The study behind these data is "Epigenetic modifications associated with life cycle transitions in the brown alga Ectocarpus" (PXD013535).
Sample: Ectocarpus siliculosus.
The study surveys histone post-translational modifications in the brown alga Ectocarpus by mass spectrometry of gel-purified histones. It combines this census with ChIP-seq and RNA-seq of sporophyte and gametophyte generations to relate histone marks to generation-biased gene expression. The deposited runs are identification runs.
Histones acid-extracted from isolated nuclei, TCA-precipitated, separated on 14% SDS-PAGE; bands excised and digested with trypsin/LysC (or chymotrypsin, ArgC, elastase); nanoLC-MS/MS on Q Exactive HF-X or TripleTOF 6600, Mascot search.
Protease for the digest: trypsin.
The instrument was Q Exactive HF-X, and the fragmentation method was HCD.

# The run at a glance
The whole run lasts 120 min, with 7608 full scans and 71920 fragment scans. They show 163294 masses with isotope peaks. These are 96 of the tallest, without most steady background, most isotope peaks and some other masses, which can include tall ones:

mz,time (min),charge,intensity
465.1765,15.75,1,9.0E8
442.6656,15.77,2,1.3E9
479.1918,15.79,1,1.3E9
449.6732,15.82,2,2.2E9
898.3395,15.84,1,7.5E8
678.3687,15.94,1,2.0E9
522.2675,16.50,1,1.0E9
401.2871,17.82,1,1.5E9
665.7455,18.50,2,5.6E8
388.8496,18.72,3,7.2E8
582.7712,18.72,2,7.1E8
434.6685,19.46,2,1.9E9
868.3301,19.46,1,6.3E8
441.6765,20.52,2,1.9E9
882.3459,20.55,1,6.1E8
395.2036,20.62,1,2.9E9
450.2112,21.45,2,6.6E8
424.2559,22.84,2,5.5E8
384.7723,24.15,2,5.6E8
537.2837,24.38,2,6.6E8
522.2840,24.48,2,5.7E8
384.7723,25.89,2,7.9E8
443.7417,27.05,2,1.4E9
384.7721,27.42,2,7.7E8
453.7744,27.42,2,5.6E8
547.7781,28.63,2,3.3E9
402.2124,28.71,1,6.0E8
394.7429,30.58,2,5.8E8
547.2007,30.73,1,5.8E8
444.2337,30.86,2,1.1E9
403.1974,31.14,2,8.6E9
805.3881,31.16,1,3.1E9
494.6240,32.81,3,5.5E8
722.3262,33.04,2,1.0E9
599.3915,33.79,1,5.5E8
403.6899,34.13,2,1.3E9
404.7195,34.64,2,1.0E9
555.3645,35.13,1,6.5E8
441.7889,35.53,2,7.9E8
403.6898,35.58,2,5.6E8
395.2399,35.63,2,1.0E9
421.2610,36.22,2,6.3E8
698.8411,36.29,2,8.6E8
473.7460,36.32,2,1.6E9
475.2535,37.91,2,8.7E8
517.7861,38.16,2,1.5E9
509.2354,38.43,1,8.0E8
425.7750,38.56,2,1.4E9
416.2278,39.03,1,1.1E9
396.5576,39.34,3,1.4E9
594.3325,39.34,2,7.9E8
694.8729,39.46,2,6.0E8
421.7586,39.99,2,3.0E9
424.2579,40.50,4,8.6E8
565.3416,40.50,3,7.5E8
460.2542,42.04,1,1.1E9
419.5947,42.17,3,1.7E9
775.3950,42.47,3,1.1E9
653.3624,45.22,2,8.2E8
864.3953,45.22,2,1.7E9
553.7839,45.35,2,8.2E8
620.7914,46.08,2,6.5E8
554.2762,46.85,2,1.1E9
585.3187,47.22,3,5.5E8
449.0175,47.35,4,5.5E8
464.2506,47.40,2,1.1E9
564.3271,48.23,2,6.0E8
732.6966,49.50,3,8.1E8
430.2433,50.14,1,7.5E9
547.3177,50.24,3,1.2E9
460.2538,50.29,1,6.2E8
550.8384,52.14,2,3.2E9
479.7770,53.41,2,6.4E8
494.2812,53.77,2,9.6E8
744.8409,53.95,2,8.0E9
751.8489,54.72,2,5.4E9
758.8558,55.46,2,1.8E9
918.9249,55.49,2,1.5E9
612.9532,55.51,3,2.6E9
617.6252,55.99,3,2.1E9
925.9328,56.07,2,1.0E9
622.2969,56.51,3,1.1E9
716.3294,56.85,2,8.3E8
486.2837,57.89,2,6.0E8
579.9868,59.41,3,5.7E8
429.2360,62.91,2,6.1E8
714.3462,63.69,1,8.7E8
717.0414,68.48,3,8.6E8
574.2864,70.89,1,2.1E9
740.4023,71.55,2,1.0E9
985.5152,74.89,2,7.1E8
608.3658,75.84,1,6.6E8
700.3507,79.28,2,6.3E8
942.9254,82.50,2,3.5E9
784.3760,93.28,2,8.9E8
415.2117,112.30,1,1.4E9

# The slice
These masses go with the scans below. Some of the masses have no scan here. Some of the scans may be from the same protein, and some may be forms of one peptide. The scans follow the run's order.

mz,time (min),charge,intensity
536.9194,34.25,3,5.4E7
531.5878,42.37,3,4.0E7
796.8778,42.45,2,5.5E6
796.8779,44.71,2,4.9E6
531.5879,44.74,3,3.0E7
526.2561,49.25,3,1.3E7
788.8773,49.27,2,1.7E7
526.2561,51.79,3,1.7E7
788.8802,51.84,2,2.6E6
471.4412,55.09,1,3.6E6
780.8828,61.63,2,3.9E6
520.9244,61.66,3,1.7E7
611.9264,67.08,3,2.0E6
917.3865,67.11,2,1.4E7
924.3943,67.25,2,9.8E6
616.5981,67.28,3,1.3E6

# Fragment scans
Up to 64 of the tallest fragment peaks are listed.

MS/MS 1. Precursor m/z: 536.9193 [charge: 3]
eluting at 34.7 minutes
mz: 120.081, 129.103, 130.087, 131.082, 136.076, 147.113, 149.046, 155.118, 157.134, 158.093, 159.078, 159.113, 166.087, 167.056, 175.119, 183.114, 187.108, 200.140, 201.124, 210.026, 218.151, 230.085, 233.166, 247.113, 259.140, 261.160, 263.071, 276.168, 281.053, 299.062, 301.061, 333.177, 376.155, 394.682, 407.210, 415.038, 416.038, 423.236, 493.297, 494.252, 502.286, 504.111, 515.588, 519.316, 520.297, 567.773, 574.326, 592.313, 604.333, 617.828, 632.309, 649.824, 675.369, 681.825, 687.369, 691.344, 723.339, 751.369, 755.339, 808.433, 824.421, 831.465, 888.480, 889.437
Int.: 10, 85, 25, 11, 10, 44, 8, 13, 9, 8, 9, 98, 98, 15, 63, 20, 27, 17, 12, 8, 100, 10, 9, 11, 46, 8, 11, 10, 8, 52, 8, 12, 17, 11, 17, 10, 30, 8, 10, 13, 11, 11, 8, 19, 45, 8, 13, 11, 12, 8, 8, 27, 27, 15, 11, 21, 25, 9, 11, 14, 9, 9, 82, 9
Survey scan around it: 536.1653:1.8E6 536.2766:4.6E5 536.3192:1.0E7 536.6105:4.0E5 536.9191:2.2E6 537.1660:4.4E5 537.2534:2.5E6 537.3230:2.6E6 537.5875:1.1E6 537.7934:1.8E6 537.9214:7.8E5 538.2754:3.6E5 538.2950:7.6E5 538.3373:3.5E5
Putative peptide: VMDLM[+31.9898]VHM[+15.9949]ATVDAK
Match confidence: 0.60
Lower-ranked matches: VM[+15.9949]DLM[+31.9898]VHMATVDAK [0.25]; anything else [0.15]
Same sequence; the site is what is uncertain.
From: Glyceraldehyde-3-phosphate dehydrogenase (GAP, D7FSU9)
Identified fragments under the best match: 129.103 is y1-H2O | 130.087 is y1-NH3 | 147.113 is y1 | 200.140 is y2-H2O | 201.124 is y2-NH3 | 218.151 is y2 | 333.177 is y3 | 494.252 is y9 2+ | 515.588 is prec-CH4SO 3+ | 604.333 is y6 | 632.309 is y11 2+ | 687.369 is y7-CH4SO | 723.339 is y13-CH4SO 2+ | 751.369 is y7 | 755.339 is y13 2+

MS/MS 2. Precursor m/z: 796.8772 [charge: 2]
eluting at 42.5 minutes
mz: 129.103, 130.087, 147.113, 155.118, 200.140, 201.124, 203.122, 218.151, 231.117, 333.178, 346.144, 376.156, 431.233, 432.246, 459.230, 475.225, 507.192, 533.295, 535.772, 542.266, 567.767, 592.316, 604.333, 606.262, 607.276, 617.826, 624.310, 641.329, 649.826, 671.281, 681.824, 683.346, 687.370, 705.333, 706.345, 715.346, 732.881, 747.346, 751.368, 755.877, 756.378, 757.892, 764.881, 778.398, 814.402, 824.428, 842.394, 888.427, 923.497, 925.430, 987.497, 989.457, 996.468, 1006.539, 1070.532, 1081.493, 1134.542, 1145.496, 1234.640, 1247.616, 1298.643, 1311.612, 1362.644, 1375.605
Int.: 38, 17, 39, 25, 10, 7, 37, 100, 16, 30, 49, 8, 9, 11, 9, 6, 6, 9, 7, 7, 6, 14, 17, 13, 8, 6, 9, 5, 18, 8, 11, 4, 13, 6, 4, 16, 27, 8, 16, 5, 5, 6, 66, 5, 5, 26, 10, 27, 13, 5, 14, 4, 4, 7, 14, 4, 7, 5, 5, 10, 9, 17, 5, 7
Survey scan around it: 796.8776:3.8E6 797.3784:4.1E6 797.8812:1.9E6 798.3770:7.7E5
Putative peptide: VMDLM[+15.9949]VHM[+15.9949]ATVDAK
Match confidence: 0.99
Lower-ranked matches: none close
From: Glyceraldehyde-3-phosphate dehydrogenase (GAP, D7FSU9)
Identified fragments: 129.103 is y1-H2O | 130.087 is y1-NH3 | 147.113 is y1 | 200.140 is y2-H2O | 201.124 is y2-NH3 | 203.122 is a2 | 218.151 is y2 | 231.117 is b2 | 333.178 is y3 | 346.144 is b3 | 376.156 is internal-DLM[+15.9949] | 431.233 is a4 | 432.246 is y4 | 459.230 is b4 | 475.225 is internal-DLM[+15.9949]V | 507.192 is internal-MDLM[+15.9949] | 533.295 is y5 | 535.772 is y10-CH4SO 2+ | 542.266 is b5-CH4SO | 567.767 is y10 2+ | 592.316 is y11-CH4SO 2+ | 604.333 is y6 | 606.262 is b5 | 624.310 is y11 2+ | 649.826 is y12-CH4SO 2+ | 681.824 is y12 2+ | 687.370 is y7-CH4SO | 705.333 is b6 | 715.346 is y13-CH4SO 2+ | 747.346 is y13 2+ | 751.368 is y7 | 764.881 is prec-CH4SO 2+ | 778.398 is b7-CH4SO | 814.402 is a7 | 824.428 is y8-CH4SO | 842.394 is b7 | 888.427 is y8 | 923.497 is y9-CH4SO | 925.430 is b8-CH4SO | 987.497 is y9 | 996.468 is b9-CH4SO | 1070.532 is y10-CH4SO | 1134.542 is y10 | 1247.616 is y11 | 1298.643 is y12-CH4SO | 1311.612 is b12-CH4SO | 1362.644 is y12 | 1375.605 is b12

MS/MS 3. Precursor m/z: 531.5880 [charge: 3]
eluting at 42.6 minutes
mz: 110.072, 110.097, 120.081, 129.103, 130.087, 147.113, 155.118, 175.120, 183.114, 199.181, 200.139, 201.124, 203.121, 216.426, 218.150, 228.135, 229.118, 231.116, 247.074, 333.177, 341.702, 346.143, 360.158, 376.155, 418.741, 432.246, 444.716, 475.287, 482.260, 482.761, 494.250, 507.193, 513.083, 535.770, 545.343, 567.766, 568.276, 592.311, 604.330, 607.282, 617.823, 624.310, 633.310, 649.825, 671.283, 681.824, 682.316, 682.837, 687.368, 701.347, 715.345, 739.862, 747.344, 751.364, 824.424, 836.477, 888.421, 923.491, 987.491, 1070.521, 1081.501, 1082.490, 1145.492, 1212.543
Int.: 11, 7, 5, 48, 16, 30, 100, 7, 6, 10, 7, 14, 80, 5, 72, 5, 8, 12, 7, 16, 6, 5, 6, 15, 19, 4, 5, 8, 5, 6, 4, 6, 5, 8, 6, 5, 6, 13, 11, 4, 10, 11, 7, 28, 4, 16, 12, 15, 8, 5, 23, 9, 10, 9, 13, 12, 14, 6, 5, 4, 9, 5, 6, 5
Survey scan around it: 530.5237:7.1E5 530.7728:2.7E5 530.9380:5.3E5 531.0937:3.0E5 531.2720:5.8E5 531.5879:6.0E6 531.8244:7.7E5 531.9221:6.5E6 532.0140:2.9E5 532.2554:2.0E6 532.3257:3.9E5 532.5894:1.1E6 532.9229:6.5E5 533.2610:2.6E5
The same neutral mass as scan 2, at another charge and at about the same time. Recurring here: that scan's y6, y7, y8, y9, y10 2+, y11 2+, y12 2+ and y13 2+.
Putative peptide: VMDLM[+15.9949]VHM[+15.9949]ATVDAK
Match confidence: 0.99
Lower-ranked matches: none close
From: Glyceraldehyde-3-phosphate dehydrogenase (GAP, D7FSU9)
Identified fragments: 110.072 is H immonium | 129.103 is y1-H2O | 130.087 is y1-NH3 | 147.113 is y1 | 200.139 is y2-H2O | 201.124 is y2-NH3 | 203.121 is a2 | 218.150 is y2 | 229.118 is internal-DL | 231.116 is b2 | 247.074 is internal-MD | 333.177 is y3 | 346.143 is b3 | 360.158 is internal-MDL | 376.155 is internal-DLM[+15.9949] | 432.246 is y4 | 444.716 is y8 2+ | 494.250 is y9 2+ | 507.193 is internal-MDLM[+15.9949] | 535.770 is y10-CH4SO 2+ | 567.766 is y10 2+ | 592.311 is y11-CH4SO 2+ | 604.330 is y6 | 624.310 is y11 2+ | 649.825 is y12-CH4SO 2+ | 681.824 is y12 2+ | 687.368 is y7-CH4SO | 715.345 is y13-CH4SO 2+ | 747.344 is y13 2+ | 751.364 is y7 | 824.424 is y8-CH4SO | 888.421 is y8 | 923.491 is y9-CH4SO | 987.491 is y9

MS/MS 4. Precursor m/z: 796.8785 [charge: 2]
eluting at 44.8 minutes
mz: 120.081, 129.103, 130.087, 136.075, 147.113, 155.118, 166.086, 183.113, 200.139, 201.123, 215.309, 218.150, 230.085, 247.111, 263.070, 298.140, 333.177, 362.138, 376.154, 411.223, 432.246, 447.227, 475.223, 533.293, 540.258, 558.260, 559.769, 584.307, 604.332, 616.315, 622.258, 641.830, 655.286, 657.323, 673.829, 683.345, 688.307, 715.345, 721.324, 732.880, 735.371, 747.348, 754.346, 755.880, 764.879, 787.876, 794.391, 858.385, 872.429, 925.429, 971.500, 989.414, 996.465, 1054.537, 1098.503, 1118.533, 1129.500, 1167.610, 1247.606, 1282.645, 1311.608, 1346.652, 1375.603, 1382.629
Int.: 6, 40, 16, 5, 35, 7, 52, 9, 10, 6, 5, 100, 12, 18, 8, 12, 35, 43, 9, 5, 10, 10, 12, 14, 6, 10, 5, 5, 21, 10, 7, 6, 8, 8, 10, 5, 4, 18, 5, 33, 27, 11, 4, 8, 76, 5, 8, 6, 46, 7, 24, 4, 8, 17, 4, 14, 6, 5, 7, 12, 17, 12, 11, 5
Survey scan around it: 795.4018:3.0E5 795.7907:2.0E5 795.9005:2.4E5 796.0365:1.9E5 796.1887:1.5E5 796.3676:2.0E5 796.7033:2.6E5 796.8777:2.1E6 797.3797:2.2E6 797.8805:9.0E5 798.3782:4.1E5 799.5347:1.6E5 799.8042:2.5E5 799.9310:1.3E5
The same neutral mass as scan 3, at another charge, but 2 min later. A modification may sit on another residue here, which would move the fragments between the two sites. The peaks in common include that scan's y1, y2, y3, y4, y6 and y13 2+.
Putative peptide: VM[+15.9949]DLM[+15.9949]VHMATVDAK
Match confidence: 0.99
Lower-ranked matches: none close
From: Glyceraldehyde-3-phosphate dehydrogenase (GAP, D7FSU9)
Identified fragments: 129.103 is y1-H2O | 130.087 is y1-NH3 | 147.113 is y1 | 183.113 is b2-CH4SO | 200.139 is y2-H2O | 201.123 is y2-NH3 | 218.150 is y2 | 247.111 is b2 | 263.070 is internal-M[+15.9949]D | 298.140 is b3-CH4SO | 333.177 is y3 | 362.138 is b3 | 376.154 is internal-M[+15.9949]DL | 411.223 is b4-CH4SO | 432.246 is y4 | 447.227 is a4 | 475.223 is b4 | 533.293 is y5 | 558.260 is b5-CH4SO | 559.769 is y10 2+ | 604.332 is y6 | 616.315 is y11 2+ | 622.258 is b5 | 641.830 is y12-CH4SO 2+ | 657.323 is b6-CH4SO | 673.829 is y12 2+ | 688.307 is b12 2+ | 715.345 is y13-CH4SO 2+ | 721.324 is b6 | 735.371 is y7 | 747.348 is y13 2+ | 764.879 is prec-CH4SO 2+ | 787.876 is prec-H2O 2+ | 794.391 is b7-CH4SO | 858.385 is b7 | 872.429 is y8 | 925.429 is b8-CH4SO | 971.500 is y9 | 996.465 is b9-CH4SO | 1054.537 is y10-CH4SO | 1118.533 is y10 | 1282.645 is y12-CH4SO | 1311.608 is b12-CH4SO | 1346.652 is y12 | 1375.603 is b12

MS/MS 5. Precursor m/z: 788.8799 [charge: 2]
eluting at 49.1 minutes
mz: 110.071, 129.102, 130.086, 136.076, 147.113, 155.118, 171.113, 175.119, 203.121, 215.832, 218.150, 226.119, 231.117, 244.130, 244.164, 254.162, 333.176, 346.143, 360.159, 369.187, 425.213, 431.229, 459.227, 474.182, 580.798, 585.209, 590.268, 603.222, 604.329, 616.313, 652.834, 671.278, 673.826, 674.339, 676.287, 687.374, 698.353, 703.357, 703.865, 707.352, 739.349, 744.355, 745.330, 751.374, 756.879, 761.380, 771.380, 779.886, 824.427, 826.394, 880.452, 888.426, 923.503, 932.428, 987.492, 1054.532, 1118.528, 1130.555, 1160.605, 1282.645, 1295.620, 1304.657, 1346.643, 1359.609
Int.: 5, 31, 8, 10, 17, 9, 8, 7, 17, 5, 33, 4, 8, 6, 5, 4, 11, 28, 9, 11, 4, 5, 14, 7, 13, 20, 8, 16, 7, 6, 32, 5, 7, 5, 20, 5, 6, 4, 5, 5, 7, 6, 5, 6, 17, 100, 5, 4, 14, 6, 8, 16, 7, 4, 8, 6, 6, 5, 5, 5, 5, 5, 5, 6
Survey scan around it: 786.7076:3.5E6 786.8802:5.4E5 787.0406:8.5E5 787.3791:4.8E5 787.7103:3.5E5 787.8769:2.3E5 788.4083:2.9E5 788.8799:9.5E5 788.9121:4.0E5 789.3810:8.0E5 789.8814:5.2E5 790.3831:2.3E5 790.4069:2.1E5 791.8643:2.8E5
Relative to scan 2, this peptide measures about 15.99 Da lighter. Recurring here: scan 2's b3, b4, y1, y2, y3, y6, y8 and y9. Shifted by that mass, divided by the ion's charge: scan 2's b5 to 590.268, b7 to 826.394, b12 to 1359.609, y10 to 1118.528, y11 2+ to 616.313.
Putative peptide: VMDLMVHM[+15.9949]ATVDAK
Match confidence: 0.99
Lower-ranked matches: none close
From: Glyceraldehyde-3-phosphate dehydrogenase (GAP, D7FSU9)
Identified fragments: 110.071 is H immonium | 129.102 is y1-H2O | 130.086 is y1-NH3 | 147.113 is y1 | 203.121 is a2 | 218.150 is y2 | 231.117 is b2 | 333.176 is y3 | 346.143 is b3 | 360.159 is internal-MDL | 459.227 is b4 | 590.268 is b5 | 604.329 is y6 | 616.313 is y11 2+ | 673.826 is y12 2+ | 707.352 is y13-CH4SO 2+ | 739.349 is y13 2+ | 756.879 is prec-CH4SO 2+ | 824.427 is y8-CH4SO | 826.394 is b7 | 888.426 is y8 | 987.492 is y9 | 1054.532 is y10-CH4SO | 1118.528 is y10 | 1282.645 is y12-CH4SO | 1295.620 is b12-CH4SO | 1346.643 is y12 | 1359.609 is b12

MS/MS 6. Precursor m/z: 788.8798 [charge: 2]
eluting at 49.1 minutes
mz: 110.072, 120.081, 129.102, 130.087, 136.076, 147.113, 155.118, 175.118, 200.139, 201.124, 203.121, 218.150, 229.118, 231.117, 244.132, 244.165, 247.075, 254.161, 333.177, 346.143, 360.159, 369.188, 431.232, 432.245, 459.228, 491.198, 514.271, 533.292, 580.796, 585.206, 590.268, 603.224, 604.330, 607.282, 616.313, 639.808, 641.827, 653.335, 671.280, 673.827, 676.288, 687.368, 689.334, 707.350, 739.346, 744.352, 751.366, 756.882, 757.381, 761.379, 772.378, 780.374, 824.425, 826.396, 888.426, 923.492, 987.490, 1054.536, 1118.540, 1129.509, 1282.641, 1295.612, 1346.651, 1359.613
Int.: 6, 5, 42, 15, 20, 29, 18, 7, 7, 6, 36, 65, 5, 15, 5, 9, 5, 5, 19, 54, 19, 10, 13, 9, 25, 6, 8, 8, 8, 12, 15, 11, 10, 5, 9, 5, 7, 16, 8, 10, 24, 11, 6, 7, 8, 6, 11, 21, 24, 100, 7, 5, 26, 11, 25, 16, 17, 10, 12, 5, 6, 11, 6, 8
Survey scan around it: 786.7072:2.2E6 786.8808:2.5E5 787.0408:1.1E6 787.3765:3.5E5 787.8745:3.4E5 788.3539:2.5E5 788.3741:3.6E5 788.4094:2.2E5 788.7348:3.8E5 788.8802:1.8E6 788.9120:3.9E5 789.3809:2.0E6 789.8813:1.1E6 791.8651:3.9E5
The same precursor as scan 5 and at about the same time. The peaks in common include that scan's y6, y8, y9, y10, y11 2+, y12, y12 2+ and y13 2+.
Putative peptide: VMDLMVHM[+15.9949]ATVDAK
Match confidence: 0.99
Lower-ranked matches: none close
From: Glyceraldehyde-3-phosphate dehydrogenase (GAP, D7FSU9)
Identified fragments: 110.072 is H immonium | 129.102 is y1-H2O | 130.087 is y1-NH3 | 147.113 is y1 | 200.139 is y2-H2O | 201.124 is y2-NH3 | 203.121 is a2 | 218.150 is y2 | 229.118 is internal-DL | 231.117 is b2 | 247.075 is internal-MD | 333.177 is y3 | 346.143 is b3 | 360.159 is internal-MDL | 431.232 is a4 | 432.245 is y4 | 459.228 is b4 | 491.198 is internal-MDLM | 533.292 is y5 | 590.268 is b5 | 604.330 is y6 | 616.313 is y11 2+ | 641.827 is y12-CH4SO 2+ | 673.827 is y12 2+ | 687.368 is y7-CH4SO | 689.334 is b6 | 707.350 is y13-CH4SO 2+ | 739.346 is y13 2+ | 751.366 is y7 | 756.882 is prec-CH4SO 2+ | 757.381 is prec-CH4SO 2+ isotope | 780.374 is prec-NH3 2+ | 824.425 is y8-CH4SO | 826.396 is b7 | 888.426 is y8 | 923.492 is y9-CH4SO | 987.490 is y9 | 1054.536 is y10-CH4SO | 1118.540 is y10 | 1282.641 is y12-CH4SO | 1295.612 is b12-CH4SO | 1346.651 is y12 | 1359.613 is b12

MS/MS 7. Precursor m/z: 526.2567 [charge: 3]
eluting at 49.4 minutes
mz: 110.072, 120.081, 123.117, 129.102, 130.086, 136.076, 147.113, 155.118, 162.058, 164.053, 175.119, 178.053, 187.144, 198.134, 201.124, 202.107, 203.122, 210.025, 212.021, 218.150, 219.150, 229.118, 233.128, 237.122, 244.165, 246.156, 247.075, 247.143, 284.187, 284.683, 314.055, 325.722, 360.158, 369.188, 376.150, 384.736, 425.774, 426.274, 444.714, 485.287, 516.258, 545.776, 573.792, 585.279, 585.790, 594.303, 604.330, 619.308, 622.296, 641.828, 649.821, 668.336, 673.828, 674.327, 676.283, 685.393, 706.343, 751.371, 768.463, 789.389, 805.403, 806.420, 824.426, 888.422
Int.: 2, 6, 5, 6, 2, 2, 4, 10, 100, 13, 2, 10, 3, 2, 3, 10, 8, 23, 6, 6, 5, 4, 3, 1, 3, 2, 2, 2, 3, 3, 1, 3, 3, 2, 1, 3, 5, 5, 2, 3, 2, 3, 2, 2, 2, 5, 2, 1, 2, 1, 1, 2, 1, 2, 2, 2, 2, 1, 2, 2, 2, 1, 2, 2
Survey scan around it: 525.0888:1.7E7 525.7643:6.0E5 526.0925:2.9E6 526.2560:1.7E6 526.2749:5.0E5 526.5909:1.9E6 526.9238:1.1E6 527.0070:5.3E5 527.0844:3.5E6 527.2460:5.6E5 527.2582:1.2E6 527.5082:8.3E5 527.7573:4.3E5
Same neutral mass as scan 5, at another charge and at about the same time. Shared peaks include that scan's y1, y2, y6, y8 and y12 2+.
Putative peptide: VMDLMVHM[+15.9949]ATVDAK
Match confidence: 0.90
Lower-ranked matches: none close
From: Glyceraldehyde-3-phosphate dehydrogenase (GAP, D7FSU9)
Identified fragments: 110.072 is H immonium | 129.102 is y1-H2O | 130.086 is y1-NH3 | 147.113 is y1 | 201.124 is y2-NH3 | 203.122 is a2 | 218.150 is y2 | 444.714 is y8 2+ | 516.258 is y5-NH3 | 604.330 is y6 | 641.828 is y12-CH4SO 2+ | 673.828 is y12 2+ | 674.327 is y12 2+ isotope | 751.371 is y7 | 824.426 is y8-CH4SO | 888.422 is y8

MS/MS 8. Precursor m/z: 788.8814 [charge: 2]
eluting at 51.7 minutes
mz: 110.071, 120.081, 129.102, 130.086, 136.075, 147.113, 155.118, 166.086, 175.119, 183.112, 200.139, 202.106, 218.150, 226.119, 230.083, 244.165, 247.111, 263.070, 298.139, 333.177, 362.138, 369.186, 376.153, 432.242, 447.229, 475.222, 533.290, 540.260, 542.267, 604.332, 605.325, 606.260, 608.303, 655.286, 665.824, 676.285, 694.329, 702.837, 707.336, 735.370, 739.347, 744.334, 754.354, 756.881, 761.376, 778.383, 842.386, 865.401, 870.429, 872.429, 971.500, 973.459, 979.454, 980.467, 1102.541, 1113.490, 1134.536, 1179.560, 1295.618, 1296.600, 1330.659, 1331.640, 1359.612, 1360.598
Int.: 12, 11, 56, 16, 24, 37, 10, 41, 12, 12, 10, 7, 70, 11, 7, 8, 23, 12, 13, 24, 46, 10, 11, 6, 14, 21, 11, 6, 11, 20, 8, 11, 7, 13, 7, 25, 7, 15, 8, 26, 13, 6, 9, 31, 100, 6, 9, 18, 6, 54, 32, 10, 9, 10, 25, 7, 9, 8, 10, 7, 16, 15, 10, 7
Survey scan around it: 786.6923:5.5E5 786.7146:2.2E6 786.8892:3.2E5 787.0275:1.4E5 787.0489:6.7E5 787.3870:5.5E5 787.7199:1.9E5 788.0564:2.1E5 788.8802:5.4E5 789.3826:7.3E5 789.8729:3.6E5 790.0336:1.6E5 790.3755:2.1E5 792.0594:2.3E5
The same neutral mass as scan 7, at another charge, but 2 min later. A modification may sit on another residue here, which would move the fragments between the two sites. Recurring here: scan 7's y1, y2 and y6.
Putative peptide: VM[+15.9949]DLMVHMATVDAK
Match confidence: 0.99
Lower-ranked matches: none close
From: Glyceraldehyde-3-phosphate dehydrogenase (GAP, D7FSU9)
Identified fragments: 110.071 is H immonium | 129.102 is y1-H2O | 130.086 is y1-NH3 | 147.113 is y1 | 183.112 is b2-CH4SO | 200.139 is y2-H2O | 218.150 is y2 | 247.111 is b2 | 263.070 is internal-M[+15.9949]D | 298.139 is b3-CH4SO | 333.177 is y3 | 362.138 is b3 | 376.153 is internal-M[+15.9949]DL | 432.242 is y4 | 447.229 is a4 | 475.222 is b4 | 533.290 is y5 | 542.267 is b5-CH4SO | 604.332 is y6 | 606.260 is b5 | 665.824 is y12 2+ | 735.370 is y7 | 739.347 is y13 2+ | 756.881 is prec-CH4SO 2+ | 842.386 is b7 | 872.429 is y8 | 971.500 is y9 | 980.467 is b9-CH4SO | 1102.541 is y10 | 1295.618 is b12-CH4SO | 1330.659 is y12 | 1359.612 is b12

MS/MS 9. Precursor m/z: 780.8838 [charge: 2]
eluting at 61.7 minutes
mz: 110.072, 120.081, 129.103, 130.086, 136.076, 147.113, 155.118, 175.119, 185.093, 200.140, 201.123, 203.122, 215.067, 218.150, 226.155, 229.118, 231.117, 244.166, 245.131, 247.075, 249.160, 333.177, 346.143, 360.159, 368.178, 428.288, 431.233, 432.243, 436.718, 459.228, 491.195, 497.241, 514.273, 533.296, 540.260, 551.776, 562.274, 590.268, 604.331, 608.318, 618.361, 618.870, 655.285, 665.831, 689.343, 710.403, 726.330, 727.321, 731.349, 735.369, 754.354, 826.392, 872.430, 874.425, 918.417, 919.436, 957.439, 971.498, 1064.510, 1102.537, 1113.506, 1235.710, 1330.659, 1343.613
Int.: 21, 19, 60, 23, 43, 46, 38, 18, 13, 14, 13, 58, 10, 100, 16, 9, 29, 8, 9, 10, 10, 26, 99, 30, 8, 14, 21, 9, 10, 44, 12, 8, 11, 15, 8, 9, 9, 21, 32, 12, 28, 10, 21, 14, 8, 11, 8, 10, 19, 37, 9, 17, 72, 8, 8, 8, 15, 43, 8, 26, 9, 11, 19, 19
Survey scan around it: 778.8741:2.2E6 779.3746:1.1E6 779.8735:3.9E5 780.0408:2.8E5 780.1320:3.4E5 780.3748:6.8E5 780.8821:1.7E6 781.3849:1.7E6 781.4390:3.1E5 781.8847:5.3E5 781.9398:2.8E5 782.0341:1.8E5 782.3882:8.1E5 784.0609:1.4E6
Against scan 6, the neutral mass is about 15.99 Da lighter. Shared peaks include that scan's b6, b7, y1, y2, y3, y4, y5 and y6. Moved by the same mass: that scan's b12 to 1343.613, y7 to 735.369, y8 to 872.430, y9 to 971.498, y10 to 1102.537.
Putative peptide: VMDLMVHMATVDAK
Match confidence: 0.99
Lower-ranked matches: none close
From: Glyceraldehyde-3-phosphate dehydrogenase (GAP, D7FSU9)
Identified fragments: 110.072 is H immonium | 129.103 is y1-H2O | 130.086 is y1-NH3 | 147.113 is y1 | 200.140 is y2-H2O | 201.123 is y2-NH3 | 203.122 is a2 | 218.150 is y2 | 229.118 is internal-DL | 231.117 is b2 | 245.131 is internal-LM | 247.075 is internal-MD | 333.177 is y3 | 346.143 is b3 | 360.159 is internal-MDL | 368.178 is internal-MVH | 431.233 is a4 | 432.243 is y4 | 436.718 is y8 2+ | 459.228 is b4 | 533.296 is y5 | 551.776 is y10 2+ | 562.274 is a5 | 590.268 is b5 | 604.331 is y6 | 608.318 is y11 2+ | 665.831 is y12 2+ | 689.343 is b6 | 731.349 is y13 2+ | 735.369 is y7 | 826.392 is b7 | 872.430 is y8 | 957.439 is b8 | 971.498 is y9 | 1102.537 is y10 | 1330.659 is y12 | 1343.613 is b12

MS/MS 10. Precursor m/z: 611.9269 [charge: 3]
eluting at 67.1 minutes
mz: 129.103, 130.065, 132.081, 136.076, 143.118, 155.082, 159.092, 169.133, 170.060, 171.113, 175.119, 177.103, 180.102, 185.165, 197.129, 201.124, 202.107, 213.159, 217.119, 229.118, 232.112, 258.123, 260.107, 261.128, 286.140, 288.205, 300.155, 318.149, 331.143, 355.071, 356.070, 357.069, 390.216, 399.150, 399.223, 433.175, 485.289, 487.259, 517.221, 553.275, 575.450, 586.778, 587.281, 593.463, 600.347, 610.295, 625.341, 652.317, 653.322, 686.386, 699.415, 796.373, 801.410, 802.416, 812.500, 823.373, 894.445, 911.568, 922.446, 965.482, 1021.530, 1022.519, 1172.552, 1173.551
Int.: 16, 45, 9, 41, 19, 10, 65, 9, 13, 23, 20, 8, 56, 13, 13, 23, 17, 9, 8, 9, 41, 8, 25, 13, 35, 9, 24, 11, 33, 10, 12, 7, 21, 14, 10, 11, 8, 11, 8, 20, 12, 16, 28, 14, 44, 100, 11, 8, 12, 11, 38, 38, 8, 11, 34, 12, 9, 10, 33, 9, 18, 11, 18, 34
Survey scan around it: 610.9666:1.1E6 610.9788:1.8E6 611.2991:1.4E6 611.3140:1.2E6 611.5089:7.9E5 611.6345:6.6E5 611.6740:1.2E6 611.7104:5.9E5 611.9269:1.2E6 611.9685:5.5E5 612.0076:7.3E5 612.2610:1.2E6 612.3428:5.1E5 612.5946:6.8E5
Putative peptide: C[+57.0215]VAWYDNEWGYSQR
Match confidence: 0.99
Lower-ranked matches: none close
From: Glyceraldehyde-3-phosphate dehydrogenase (GAP, D7FSU9)
Identified fragments: 136.076 is Y immonium | 159.092 is W immonium | 175.119 is y1 | 232.112 is a2 | 260.107 is b2 | 331.143 is b3 | 390.216 is y3 | 517.221 is b4 | 553.275 is y4 | 610.295 is y5 | 796.373 is y6
Likely co-fragmented peptide: M[+15.9949]FLRGDSVVLVLRNPT, 3+, precursor 611.67. Ions: 217.119 is y2 | 600.347 is y5 | 699.415 is y6 | 812.500 is y7 | 823.373 is b7 | 911.568 is y8 | 922.446 is b8

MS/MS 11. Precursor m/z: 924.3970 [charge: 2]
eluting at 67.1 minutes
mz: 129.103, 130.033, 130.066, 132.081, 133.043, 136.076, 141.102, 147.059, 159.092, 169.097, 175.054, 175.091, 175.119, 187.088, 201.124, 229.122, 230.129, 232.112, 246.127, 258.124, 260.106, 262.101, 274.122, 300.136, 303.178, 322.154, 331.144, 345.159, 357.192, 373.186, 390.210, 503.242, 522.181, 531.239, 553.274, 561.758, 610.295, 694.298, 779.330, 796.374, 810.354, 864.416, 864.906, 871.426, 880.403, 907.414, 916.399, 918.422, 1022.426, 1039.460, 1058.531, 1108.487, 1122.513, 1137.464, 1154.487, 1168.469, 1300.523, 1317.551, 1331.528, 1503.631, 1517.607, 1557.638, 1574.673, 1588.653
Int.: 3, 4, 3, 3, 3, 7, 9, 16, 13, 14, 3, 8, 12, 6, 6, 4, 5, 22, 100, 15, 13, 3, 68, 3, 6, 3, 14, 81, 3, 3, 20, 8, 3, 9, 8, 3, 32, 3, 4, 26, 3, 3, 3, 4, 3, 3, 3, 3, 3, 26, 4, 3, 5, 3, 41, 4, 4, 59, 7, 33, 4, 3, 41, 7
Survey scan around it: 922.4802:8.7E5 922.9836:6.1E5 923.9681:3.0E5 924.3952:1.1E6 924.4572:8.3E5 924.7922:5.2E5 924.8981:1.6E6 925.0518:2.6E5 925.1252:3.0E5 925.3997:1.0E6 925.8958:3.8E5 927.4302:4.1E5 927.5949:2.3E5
Against scan 10, the neutral mass is about 14.02 Da heavier. Recurring here: scan 10's y1, y3, y4, y5 and y6. Shifted by that mass: scan 10's b2 to 274.122, b3 to 345.159, b4 to 531.239.
Putative peptide: C[+71.0371]VAWYDNEWGYSQR
Match confidence: 0.75
Lower-ranked matches: anything else [0.25]
From: Glyceraldehyde-3-phosphate dehydrogenase (GAP, D7FSU9), if the peptide is right
Identified fragments: 136.076 is Y immonium | 147.059 is a1 | 159.092 is W immonium | 175.119 is y1 | 230.129 is internal-AW-CO | 246.127 is a2 | 258.124 is internal-AW | 274.122 is b2 | 303.178 is y2 | 345.159 is b3 | 357.192 is internal-VAW | 373.186 is y3-NH3 | 390.210 is y3 | 503.242 is a4 | 522.181 is internal-YDNE | 531.239 is b4 | 553.274 is y4 | 610.295 is y5 | 694.298 is b5 | 779.330 is y12-NH3 2+ | 796.374 is y6 | 907.414 is y7-H2O | 1022.426 is y8-NH3 | 1039.460 is y8 | 1137.464 is y9-NH3 | 1154.487 is y9 | 1300.523 is y10-NH3 | 1317.551 is y10 | 1503.631 is y11 | 1557.638 is y12-NH3 | 1574.673 is y12

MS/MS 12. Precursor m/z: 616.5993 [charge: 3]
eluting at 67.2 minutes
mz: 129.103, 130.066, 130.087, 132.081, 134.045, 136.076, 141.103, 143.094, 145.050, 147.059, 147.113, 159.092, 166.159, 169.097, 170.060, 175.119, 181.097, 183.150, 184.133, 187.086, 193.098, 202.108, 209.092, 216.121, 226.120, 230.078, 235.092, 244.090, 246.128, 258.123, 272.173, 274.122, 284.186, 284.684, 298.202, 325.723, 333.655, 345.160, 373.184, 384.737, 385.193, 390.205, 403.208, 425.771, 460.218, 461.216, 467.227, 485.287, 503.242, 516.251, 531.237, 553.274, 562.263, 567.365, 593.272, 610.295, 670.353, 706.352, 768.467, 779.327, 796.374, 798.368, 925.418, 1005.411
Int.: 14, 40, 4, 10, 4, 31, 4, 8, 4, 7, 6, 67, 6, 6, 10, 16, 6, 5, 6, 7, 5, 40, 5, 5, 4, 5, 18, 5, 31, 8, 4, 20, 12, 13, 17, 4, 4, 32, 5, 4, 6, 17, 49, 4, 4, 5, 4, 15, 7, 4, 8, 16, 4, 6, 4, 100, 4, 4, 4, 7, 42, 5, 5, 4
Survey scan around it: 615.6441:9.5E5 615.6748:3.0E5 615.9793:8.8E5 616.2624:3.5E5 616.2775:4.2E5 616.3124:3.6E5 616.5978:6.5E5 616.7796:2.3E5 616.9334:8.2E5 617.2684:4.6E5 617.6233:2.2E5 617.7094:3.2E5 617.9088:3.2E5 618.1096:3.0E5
Relative to scan 10, this peptide measures about 14.02 Da heavier. Shared peaks include that scan's y1, y4, y5 and y6. Shifted by that mass: that scan's b2 to 274.122, b3 to 345.160, b4 to 531.237.
Putative peptide: C[+71.0371]VAWYDNEWGYSQR
Match confidence: 0.75
Lower-ranked matches: anything else [0.25]
From: Glyceraldehyde-3-phosphate dehydrogenase (GAP, D7FSU9), if the peptide is right
Identified fragments: 136.076 is Y immonium | 147.059 is a1 | 159.092 is W immonium | 175.119 is y1 | 230.078 is internal-DN | 246.128 is a2 | 258.123 is internal-AW | 274.122 is b2 | 345.160 is b3 | 373.184 is y3-NH3 | 503.242 is a4 | 531.237 is b4 | 553.274 is y4 | 593.272 is y5-NH3 | 610.295 is y5 | 779.327 is y12-NH3 2+ | 796.374 is y6 | 925.418 is y7

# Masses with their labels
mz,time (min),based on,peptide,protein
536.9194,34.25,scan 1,VMDLM[+31.9898]VHM[+15.9949]ATVDAK (site uncertain),GAP
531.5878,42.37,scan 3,VMDLM[+15.9949]VHM[+15.9949]ATVDAK,GAP
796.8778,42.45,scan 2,VMDLM[+15.9949]VHM[+15.9949]ATVDAK,GAP
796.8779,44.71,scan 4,VM[+15.9949]DLM[+15.9949]VHMATVDAK,GAP
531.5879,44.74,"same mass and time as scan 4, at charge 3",VM[+15.9949]DLM[+15.9949]VHMATVDAK,GAP
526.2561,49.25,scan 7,VMDLMVHM[+15.9949]ATVDAK,GAP
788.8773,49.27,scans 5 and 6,VMDLMVHM[+15.9949]ATVDAK,GAP
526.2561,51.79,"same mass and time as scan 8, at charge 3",VM[+15.9949]DLMVHMATVDAK,GAP
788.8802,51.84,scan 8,VM[+15.9949]DLMVHMATVDAK,GAP
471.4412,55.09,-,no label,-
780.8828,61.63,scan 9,VMDLMVHMATVDAK,GAP
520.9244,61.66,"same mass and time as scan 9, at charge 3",VMDLMVHMATVDAK,GAP
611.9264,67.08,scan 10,C[+57.0215]VAWYDNEWGYSQR,GAP
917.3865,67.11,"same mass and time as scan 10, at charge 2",C[+57.0215]VAWYDNEWGYSQR,GAP
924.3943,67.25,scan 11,C[+71.0371]VAWYDNEWGYSQR (uncertain),"GAP, if the peptide is right"
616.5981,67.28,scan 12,C[+71.0371]VAWYDNEWGYSQR (uncertain),"GAP, if the peptide is right"

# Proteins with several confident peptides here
- Scans 1, 2, 3, 4, 5, 6, 7, 8, 9 and 10: 2 peptides of Glyceraldehyde-3-phosphate dehydrogenase (GAP, D7FSU9). These scans cover residues 353-380 of its 385 residues. Scans 11 and 12 may belong here too.